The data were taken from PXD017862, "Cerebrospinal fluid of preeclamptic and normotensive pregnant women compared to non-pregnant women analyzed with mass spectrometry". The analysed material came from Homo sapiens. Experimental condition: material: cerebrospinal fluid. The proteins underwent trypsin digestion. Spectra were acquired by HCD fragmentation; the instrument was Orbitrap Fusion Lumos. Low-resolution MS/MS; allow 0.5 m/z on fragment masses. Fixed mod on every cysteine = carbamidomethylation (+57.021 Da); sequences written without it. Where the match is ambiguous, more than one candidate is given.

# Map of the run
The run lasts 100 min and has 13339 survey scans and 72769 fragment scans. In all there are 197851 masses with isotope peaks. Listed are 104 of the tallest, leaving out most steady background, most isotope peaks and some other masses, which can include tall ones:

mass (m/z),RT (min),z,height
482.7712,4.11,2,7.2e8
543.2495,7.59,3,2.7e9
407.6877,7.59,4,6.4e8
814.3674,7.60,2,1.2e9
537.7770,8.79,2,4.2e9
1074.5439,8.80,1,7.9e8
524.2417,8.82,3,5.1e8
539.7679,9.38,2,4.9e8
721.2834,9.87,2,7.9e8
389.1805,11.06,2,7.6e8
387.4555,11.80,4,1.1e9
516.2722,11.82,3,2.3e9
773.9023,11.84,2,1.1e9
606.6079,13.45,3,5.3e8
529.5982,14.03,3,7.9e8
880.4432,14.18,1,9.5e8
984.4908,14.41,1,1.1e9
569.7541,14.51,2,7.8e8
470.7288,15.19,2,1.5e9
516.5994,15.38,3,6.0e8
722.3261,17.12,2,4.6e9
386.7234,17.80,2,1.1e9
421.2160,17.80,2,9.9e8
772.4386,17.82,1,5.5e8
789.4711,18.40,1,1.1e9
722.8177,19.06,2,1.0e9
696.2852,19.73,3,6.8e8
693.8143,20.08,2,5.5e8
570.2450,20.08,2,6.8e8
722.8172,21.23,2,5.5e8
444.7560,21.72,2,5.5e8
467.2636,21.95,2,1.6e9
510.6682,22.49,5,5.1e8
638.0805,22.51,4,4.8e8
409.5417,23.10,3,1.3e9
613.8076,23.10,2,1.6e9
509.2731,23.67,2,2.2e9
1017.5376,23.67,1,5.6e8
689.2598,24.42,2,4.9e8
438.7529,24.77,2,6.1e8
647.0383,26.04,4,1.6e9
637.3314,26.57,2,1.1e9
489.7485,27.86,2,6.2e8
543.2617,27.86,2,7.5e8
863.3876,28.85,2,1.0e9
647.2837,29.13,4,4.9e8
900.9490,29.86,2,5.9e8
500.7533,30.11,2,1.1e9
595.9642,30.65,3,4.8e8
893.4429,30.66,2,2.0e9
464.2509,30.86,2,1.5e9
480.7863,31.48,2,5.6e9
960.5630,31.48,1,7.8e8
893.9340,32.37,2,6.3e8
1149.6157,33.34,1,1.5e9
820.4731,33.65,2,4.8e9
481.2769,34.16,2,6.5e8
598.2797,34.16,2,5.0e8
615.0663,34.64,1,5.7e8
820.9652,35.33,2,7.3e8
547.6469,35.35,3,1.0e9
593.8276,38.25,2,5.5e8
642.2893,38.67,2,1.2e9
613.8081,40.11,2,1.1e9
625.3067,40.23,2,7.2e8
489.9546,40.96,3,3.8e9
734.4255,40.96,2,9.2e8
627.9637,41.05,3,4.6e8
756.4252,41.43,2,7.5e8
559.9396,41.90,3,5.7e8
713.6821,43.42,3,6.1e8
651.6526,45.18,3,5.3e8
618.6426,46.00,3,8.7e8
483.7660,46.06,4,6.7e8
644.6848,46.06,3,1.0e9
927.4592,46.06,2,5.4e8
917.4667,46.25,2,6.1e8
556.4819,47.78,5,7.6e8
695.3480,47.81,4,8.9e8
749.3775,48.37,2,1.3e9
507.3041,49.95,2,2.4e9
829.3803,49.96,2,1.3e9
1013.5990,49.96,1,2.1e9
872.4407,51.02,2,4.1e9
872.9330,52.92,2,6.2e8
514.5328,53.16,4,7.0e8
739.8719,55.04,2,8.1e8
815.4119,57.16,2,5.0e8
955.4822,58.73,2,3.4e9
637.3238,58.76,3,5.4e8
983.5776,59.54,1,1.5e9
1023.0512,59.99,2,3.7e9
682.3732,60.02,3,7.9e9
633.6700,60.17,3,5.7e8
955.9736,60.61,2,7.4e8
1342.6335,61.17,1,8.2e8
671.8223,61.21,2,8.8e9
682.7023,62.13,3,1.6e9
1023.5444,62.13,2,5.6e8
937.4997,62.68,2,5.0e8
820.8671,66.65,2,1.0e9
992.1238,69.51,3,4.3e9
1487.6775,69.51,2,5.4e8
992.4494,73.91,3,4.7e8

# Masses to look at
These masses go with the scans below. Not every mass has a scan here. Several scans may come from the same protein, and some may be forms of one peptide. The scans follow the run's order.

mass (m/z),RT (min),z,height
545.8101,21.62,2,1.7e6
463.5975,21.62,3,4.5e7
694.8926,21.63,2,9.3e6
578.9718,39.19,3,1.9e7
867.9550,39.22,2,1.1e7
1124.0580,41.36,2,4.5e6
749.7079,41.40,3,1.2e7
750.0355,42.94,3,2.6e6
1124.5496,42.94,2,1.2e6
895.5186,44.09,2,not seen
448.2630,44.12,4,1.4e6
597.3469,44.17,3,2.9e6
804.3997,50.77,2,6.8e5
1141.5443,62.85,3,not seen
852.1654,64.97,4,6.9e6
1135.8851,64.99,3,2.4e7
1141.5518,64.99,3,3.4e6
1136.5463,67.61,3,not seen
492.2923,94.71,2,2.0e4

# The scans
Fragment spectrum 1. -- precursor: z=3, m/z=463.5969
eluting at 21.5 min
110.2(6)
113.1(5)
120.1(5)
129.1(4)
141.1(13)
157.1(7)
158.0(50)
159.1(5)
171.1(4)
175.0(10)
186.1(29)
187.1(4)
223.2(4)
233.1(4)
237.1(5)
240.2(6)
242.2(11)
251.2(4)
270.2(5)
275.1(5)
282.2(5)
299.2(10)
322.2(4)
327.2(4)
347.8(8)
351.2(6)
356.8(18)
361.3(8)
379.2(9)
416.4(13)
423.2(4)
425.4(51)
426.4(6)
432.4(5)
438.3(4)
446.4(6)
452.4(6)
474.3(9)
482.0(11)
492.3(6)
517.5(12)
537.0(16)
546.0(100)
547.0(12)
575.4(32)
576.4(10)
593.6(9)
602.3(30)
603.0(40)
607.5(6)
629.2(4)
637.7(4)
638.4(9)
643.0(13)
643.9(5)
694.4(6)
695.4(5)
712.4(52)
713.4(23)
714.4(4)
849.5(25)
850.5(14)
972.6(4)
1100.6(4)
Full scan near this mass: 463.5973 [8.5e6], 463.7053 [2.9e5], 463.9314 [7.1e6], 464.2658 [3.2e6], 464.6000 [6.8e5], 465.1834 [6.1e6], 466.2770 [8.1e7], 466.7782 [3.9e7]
Call: NALGAIHHTISVR
Reliability: firm, 99%
From: Neuronal cell adhesion molecule (NRCAM, Q92823)
Annotated peaks:
y10++	546.0
y6	712.4
y7++	425.4
a2	158.0
y5	575.4
y11++	602.3
b2	186.1
y7	849.5
y6 isotope	713.4
y6++	356.8
y10-H2O++	537.0
y7 isotope	850.5
y7-H2O++	416.4
y9++	517.5
y8++	482.0
b3	299.2
y5 isotope	576.4
y1	175.0
y4	474.3
y12++	638.4
y11-H2O++	593.6
y3	361.3
y1-H2O	157.1
y6-H2O	694.4
imm H	110.2
b3-NH3	282.2

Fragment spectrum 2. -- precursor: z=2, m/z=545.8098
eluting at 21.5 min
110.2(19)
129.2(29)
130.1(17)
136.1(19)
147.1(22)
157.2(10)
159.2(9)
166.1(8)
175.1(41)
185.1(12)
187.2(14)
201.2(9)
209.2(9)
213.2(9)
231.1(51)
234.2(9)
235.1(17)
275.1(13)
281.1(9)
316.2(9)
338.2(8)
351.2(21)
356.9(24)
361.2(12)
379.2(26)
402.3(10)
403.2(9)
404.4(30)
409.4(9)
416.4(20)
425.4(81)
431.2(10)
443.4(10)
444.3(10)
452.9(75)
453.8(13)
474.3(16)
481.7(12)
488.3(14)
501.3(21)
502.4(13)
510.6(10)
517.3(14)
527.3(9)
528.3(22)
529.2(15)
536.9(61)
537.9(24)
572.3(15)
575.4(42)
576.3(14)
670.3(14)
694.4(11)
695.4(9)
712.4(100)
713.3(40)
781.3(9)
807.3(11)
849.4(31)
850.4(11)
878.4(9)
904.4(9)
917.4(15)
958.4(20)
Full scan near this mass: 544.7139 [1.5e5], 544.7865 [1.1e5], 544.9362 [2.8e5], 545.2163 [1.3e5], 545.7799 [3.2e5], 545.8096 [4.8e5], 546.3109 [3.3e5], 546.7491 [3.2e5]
Compared with scan 1, the neutral mass is about 298.16 Da lighter. The two peak together, so the shorter may have broken off the longer in the ion source. Shared peaks include that scan's y1, y4, y5, y6, y7, y7++ and y9++.
Call: GAIHHTISVR
Reliability: firm, 99%
From: Neuronal cell adhesion molecule (NRCAM, Q92823)
Annotated peaks:
y6	712.4
y7++	425.4
prec-H2O++	536.9
y5	575.4
y1	175.1
y6 isotope	713.3
y7	849.4
b2	129.2
b4	379.2
a4	351.2
imm H	110.2
y4	474.3
y5 isotope	576.3
y9++	517.3
b4-H2O or y3	361.2
y6-H2O	694.4
y7 isotope	850.4

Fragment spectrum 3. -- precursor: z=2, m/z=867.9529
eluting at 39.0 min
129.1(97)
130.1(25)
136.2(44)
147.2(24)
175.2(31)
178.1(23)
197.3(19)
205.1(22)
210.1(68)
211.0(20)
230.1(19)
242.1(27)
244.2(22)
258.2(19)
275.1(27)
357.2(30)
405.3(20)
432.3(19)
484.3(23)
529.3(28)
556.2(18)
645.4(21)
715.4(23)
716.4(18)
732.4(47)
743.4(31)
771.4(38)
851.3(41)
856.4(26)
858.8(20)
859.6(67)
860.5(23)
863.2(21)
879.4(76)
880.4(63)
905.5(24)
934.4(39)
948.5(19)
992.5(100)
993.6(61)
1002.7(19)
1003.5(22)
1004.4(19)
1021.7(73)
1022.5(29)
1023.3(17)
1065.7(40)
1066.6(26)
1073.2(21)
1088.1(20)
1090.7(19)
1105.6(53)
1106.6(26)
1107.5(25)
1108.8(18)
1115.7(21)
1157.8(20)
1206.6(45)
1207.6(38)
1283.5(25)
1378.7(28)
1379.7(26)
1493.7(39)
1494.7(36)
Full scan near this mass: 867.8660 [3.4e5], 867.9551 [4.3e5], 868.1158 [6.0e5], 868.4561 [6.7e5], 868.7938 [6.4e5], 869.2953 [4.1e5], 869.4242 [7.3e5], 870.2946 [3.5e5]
Call: KIDGDTIIFSNVQER
Reliability: firm, 99%
From: Neuronal cell adhesion molecule (NRCAM, Q92823)
Annotated peaks:
y8	992.5
y7	879.4
y8 isotope	993.6
y9	1105.6
y6	732.4
y10	1206.6
y13	1493.7
y10 isotope	1207.6
y13 isotope	1494.7
y1	175.2
b7	743.4
b3	357.2
b5	529.3
y12	1378.7
b2	242.1
y12 isotope	1379.7
y9 isotope	1106.6
b8	856.4
y6-NH3 or a7	715.4
b9	1003.5
y5	645.4
prec-H2O++	858.8
b10	1090.7
y3	432.3

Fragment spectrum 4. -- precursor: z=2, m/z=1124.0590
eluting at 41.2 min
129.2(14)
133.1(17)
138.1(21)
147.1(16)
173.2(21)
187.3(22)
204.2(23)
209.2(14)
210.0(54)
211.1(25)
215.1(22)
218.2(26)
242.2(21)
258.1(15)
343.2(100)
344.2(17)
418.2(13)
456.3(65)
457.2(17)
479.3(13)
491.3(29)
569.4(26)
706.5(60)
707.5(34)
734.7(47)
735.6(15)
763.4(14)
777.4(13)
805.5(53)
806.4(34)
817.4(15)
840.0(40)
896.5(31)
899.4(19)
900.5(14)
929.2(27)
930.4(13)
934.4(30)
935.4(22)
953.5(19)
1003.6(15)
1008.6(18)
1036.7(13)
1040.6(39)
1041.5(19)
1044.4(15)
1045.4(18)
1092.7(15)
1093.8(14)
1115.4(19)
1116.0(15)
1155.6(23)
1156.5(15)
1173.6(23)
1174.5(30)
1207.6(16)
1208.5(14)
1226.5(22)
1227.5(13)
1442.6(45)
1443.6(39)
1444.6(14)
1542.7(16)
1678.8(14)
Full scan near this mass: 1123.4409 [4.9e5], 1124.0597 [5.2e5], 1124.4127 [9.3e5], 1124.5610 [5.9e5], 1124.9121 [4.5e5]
Call: TLQIIHVSEADSGNYQCIAK
Reliability: firm, 99%
From: Neuronal cell adhesion molecule (NRCAM, Q92823)
Annotated peaks:
b3	343.2
b4	456.3
b6	706.5
b7	805.5
y13	1442.6
y15++	840.0
y9	1040.6
y13 isotope	1443.6
b6 isotope	707.5
b7 isotope	806.4
y7	896.5
y4	491.3
y2	218.2
b5	569.4
y10	1155.6
a2	187.3
b2	215.1
y11	1226.5
y8	953.5
prec-H2O++	1115.4
y9 isotope	1041.5
b4 isotope	457.2
y1	147.1
b11	1207.6
b10	1092.7
y10 isotope	1156.5
b9-H2O	1003.6
y15	1678.8
y1-H2O	129.2
y11 isotope	1227.5

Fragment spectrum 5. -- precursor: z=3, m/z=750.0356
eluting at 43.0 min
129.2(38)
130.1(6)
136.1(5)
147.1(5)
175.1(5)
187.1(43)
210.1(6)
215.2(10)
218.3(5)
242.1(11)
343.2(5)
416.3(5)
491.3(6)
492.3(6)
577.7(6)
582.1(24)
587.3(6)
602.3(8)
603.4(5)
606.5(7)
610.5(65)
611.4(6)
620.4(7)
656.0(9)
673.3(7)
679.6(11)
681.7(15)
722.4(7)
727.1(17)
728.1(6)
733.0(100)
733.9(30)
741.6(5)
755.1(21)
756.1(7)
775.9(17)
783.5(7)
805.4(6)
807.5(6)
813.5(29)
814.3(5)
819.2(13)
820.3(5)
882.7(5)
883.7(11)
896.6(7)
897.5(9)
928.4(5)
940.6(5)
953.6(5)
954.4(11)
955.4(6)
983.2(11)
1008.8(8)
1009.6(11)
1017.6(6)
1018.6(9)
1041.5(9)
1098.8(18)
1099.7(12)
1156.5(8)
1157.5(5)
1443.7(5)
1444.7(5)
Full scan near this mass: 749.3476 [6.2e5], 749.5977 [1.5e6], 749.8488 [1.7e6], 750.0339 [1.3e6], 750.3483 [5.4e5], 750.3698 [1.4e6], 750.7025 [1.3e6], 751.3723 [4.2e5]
Against scan 4, the neutral mass is about 0.98 Da heavier. The peaks in common include that scan's b2, b3, b7, y1, y2 and y4.
Call: TLQIIHVSEADSGNYQ[Deamidated]CIAK
Reliability: good, 90%
From: Neuronal cell adhesion molecule (NRCAM, Q92823)
Annotated peaks:
b14++	733.0
a2	187.1
y1-H2O	129.2
y8	954.4
b2	215.2
y9	1041.5
y7	897.5
y10	1156.5
y18-H2O++	1008.8
y5-H2O	602.3
y6	783.5
y13++	722.4
y5	620.4
y18++	1017.6
y4	491.3
y8 isotope	955.4
b7	805.4
y2	218.3
y10 isotope	1157.5
y17++	953.6
y1	147.1
b3	343.2
y13 isotope	1444.7
y13	1443.7
imm Y	136.1

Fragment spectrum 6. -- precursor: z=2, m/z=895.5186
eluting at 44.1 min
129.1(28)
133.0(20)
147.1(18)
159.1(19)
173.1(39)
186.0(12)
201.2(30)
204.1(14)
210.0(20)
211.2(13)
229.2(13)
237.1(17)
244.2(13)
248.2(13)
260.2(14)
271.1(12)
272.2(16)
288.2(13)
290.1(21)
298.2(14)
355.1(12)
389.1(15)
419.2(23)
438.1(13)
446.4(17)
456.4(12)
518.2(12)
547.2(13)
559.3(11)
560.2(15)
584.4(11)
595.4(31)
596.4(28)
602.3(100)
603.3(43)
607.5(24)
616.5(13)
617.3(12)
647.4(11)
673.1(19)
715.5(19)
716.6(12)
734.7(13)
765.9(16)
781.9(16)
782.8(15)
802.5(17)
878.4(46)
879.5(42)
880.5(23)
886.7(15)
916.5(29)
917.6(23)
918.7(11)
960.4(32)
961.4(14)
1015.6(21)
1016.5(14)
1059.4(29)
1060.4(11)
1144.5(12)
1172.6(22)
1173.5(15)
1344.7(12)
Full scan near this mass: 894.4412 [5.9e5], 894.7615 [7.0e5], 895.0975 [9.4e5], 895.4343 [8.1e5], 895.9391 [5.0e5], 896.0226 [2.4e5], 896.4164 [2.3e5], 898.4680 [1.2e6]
Call: VKHDHTLSLTVLWLK
Reliability: firm, 98%
From: Neuronal cell adhesion molecule (NRCAM, Q92823)
Annotated peaks:
y1-H2O	129.1
b2-H2O	210.0
b12++	673.1
imm W	159.1
y1	147.1
y3	446.4
y13++	781.9
prec-H2O++	886.7
y2	260.2
b12	1344.7
y4	559.3

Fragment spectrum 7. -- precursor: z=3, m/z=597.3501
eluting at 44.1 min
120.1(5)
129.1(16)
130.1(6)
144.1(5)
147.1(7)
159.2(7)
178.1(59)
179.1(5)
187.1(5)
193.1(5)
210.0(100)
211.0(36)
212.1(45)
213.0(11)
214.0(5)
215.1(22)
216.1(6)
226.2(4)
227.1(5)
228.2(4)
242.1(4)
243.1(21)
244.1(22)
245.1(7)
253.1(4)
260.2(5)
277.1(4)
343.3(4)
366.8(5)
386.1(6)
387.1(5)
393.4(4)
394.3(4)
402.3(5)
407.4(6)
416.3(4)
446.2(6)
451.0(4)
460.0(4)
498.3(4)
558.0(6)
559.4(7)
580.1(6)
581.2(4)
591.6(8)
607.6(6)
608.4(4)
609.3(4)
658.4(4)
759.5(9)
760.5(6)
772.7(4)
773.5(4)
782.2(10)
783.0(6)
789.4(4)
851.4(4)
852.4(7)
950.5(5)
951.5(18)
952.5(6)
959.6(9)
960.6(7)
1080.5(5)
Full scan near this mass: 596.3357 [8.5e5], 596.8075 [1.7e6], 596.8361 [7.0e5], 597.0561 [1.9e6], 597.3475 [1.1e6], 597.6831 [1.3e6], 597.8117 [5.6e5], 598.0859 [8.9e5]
Same neutral mass as scan 6, at another charge and at about the same time. Shared peaks include scan 6's y1, y2, y3, y4 and y13++.
Call: VKHDHTLSLTVLWLK
Reliability: firm, 99%
From: Neuronal cell adhesion molecule (NRCAM, Q92823)
Annotated peaks:
b2-H2O	210.0
y2-NH3	243.1
y1-H2O	129.1
y13++	782.2
y8	959.6
y6	759.5
prec-H2O+++	591.6
imm W	159.2
y8 isotope	960.6
y1	147.1
y4	559.4
y3	446.2
y2	260.2
b8++	460.0
y5	658.4
b7++	416.3

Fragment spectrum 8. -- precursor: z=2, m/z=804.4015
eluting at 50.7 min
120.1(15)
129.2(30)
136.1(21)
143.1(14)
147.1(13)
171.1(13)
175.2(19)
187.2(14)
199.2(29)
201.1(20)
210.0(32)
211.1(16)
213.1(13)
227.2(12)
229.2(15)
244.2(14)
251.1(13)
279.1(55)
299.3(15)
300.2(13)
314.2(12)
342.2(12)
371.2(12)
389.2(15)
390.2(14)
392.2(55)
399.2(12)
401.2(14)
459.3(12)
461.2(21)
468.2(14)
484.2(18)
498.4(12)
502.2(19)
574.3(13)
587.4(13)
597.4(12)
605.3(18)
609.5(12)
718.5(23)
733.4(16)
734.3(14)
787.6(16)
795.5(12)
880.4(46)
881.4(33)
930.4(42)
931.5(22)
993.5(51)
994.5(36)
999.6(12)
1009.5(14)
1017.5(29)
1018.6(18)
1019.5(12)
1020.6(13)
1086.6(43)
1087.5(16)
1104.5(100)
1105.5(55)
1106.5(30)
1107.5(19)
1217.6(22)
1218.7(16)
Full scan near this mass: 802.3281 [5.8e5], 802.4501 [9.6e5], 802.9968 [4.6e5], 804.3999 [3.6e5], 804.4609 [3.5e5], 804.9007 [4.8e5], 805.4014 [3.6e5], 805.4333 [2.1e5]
Call: IDGDTIIFSNVQ[Deamidated]ER
Reliability: fair, 65%
Could also be: IDGDTIIFSN[Deamidated]VQER [speculative, 30%]
From: Neuronal cell adhesion molecule (NRCAM, Q92823)
Annotated peaks, assuming the first:
y8	993.5
y7	880.4
y8 isotope	994.5
y7 isotope	881.4
a2	201.1
b5	502.2
y1	175.2
b5-H2O	484.2
y6	733.4
b2	229.2
imm F	120.1
b4	401.2
a6	587.4
b6-H2O	597.4
prec-H2O++	795.5

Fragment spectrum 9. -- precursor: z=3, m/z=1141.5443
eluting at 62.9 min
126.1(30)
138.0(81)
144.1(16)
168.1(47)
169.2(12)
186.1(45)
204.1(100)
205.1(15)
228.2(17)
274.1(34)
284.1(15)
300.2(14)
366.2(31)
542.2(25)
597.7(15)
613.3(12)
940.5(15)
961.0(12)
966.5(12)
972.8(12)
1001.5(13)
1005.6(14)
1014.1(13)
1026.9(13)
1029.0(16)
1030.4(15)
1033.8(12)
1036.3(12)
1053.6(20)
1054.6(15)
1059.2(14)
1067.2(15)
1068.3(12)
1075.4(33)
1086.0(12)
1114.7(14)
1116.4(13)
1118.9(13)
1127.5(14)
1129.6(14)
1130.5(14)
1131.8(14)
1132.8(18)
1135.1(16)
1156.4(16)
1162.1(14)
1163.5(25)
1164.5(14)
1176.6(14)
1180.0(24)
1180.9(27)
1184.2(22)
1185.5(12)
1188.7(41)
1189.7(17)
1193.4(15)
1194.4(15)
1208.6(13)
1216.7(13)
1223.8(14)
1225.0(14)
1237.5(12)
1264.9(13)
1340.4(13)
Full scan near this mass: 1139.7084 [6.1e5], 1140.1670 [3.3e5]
Call: no reliable match

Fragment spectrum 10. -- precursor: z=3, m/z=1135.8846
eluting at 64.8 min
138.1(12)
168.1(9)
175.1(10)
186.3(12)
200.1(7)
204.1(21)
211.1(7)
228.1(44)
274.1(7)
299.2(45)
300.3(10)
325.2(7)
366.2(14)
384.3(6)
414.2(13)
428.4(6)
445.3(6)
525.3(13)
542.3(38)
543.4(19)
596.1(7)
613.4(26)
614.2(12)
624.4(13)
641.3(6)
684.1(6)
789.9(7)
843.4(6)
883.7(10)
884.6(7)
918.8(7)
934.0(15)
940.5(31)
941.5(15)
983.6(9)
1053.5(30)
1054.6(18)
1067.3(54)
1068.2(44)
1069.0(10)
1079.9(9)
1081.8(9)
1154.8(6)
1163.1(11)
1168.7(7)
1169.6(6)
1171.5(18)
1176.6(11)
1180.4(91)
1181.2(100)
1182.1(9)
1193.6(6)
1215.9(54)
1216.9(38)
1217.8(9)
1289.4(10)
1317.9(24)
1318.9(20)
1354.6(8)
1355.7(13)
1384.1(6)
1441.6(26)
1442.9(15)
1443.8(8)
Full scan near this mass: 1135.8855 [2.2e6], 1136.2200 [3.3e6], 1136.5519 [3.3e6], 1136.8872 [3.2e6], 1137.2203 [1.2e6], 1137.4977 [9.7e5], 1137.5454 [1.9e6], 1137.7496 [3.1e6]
Call: VQALNDMGFAPEPAVVMGHSGEDLPMVAPGNVR
Reliability: firm, 99%
From: Neuronal cell adhesion molecule (NRCAM, Q92823)
Annotated peaks:
y23++	1180.4
y21++	1067.3
y24++	1215.9
b3	299.2
b2	228.1
y5	542.3
y9	940.5
y10	1053.5
y6	613.4
y14 or b14	1441.6
y26++	1317.9
y10 isotope	1054.6
y9 isotope	941.5
b6-NH3	624.4
y5-NH3	525.3
y6 isotope	614.2
y25++	1289.4
y17++	883.7
y1	175.1
y13	1354.6
y2	274.1
y11	1168.7
a2	200.1
y15++	789.9
b2-NH3	211.1
y11 isotope	1169.6
b6	641.3
a4	384.3
y4	445.3
y8	843.4

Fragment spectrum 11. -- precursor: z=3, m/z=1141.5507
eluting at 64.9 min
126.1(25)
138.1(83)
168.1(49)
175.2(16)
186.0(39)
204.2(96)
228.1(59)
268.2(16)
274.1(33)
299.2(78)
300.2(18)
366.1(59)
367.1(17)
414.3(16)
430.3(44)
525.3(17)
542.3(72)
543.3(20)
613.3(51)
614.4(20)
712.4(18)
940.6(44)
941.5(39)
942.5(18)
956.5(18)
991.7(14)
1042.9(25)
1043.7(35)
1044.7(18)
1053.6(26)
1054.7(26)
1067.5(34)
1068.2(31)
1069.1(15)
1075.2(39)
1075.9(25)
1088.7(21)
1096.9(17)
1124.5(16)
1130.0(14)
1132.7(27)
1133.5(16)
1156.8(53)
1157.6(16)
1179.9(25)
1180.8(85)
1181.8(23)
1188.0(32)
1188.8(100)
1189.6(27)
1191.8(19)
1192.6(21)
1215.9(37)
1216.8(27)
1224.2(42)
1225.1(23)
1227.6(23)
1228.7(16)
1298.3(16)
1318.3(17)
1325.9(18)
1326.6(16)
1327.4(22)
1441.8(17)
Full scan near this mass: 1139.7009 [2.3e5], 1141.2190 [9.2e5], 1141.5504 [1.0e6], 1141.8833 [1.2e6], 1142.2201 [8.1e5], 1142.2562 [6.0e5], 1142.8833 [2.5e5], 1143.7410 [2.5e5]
Call: VQALNDMGFAPEPAVVM[Oxidation]GHSGEDLPMVAPGNVR selected as M+1
Reliability: good, 85%
From: Neuronal cell adhesion molecule (NRCAM, Q92823)
Annotated peaks:
b3	299.2
y5	542.3
b2	228.1
y6	613.3
y9	940.6
y21++	1075.2
y2	274.1
y23++	1188.0
y10	1053.6
y6 isotope	614.4
y5 isotope	543.3
y7	712.4
y26++	1325.9
y14 or b14	1441.8
y5-NH3	525.3
y1	175.2

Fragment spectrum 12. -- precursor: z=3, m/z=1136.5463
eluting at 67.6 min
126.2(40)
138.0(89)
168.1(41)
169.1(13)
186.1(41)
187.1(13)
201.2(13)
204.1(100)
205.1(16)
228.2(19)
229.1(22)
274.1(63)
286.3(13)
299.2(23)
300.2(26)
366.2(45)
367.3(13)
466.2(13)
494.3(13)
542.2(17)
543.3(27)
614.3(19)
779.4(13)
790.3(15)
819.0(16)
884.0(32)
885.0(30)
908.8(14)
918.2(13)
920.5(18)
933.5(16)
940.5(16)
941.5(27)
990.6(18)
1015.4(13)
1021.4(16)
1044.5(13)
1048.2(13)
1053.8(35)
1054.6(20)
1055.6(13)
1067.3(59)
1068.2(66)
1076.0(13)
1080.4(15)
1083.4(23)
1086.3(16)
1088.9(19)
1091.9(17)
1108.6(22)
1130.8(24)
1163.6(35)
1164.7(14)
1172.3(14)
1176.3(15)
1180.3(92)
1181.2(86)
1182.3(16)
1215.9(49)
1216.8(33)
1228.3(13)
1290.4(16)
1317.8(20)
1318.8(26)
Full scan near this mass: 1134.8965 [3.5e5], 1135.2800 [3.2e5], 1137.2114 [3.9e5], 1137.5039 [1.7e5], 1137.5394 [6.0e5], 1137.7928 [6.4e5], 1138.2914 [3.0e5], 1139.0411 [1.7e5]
Call: VQALNDMGFAPEPAVVMGHSGEDLPMVAPGN[Deamidated]VR selected as M+1
Reliability: fair, 80%
From: Neuronal cell adhesion molecule (NRCAM, Q92823), if the peptide is right
Annotated peaks:
y23++	1180.3
y2	274.1
y21++	1067.3
y24++	1215.9
y5	543.3
y9	941.5
b3	299.2
y6	614.3
b2	228.2
y16++	819.0

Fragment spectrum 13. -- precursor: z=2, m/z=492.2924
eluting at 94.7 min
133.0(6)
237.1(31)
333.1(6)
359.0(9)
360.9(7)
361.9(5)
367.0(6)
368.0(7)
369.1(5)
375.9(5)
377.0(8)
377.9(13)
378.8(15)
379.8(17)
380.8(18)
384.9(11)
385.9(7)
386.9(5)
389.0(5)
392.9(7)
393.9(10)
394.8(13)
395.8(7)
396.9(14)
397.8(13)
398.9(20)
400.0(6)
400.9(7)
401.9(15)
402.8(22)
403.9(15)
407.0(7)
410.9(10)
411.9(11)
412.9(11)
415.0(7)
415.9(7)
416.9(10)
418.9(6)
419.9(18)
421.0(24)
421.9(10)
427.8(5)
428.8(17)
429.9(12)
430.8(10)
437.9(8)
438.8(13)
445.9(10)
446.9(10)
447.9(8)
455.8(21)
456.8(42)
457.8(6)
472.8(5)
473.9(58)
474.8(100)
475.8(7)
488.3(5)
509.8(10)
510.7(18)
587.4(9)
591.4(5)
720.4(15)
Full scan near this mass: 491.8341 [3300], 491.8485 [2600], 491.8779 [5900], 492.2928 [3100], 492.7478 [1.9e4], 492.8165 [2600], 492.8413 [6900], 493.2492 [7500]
Call: no peptide assigned

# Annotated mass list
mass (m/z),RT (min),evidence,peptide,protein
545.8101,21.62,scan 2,GAIHHTISVR,NRCAM
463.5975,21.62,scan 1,NALGAIHHTISVR,NRCAM
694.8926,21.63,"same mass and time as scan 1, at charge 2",NALGAIHHTISVR,NRCAM
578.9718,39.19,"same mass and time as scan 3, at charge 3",KIDGDTIIFSNVQER,NRCAM
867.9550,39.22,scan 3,KIDGDTIIFSNVQER,NRCAM
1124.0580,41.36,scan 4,TLQIIHVSEADSGNYQCIAK,NRCAM
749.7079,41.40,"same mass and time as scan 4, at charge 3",TLQIIHVSEADSGNYQCIAK,NRCAM
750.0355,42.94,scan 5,TLQIIHVSEADSGNYQ[Deamidated]CIAK,NRCAM
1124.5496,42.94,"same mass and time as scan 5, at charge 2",TLQIIHVSEADSGNYQ[Deamidated]CIAK,NRCAM
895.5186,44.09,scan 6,VKHDHTLSLTVLWLK,NRCAM
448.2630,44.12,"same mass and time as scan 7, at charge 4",VKHDHTLSLTVLWLK,NRCAM
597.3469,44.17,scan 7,VKHDHTLSLTVLWLK,NRCAM
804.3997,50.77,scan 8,IDGDTIIFSNVQ[Deamidated]ER (site uncertain),NRCAM
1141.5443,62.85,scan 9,unassigned,-
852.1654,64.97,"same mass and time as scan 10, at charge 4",VQALNDMGFAPEPAVVMGHSGEDLPMVAPGNVR,NRCAM
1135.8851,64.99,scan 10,VQALNDMGFAPEPAVVMGHSGEDLPMVAPGNVR,NRCAM
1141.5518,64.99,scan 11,VQALNDMGFAPEPAVVM[Oxidation]GHSGEDLPMVAPGNVR selected as M+1,NRCAM
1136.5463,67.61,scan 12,VQALNDMGFAPEPAVVMGHSGEDLPMVAPGN[Deamidated]VR selected as M+1 (uncertain),"NRCAM, if the peptide is right"
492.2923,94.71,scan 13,unassigned,-

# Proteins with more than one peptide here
- Scans 1, 2, 3, 4, 5, 6, 7, 8, 10 and 11: 7 peptides of Neuronal cell adhesion molecule (NRCAM, Q92823). These scans cover residues 324-356, 411-425, 569-583 and 821-853 of its 1304 residues. Scan 12 may belong here too.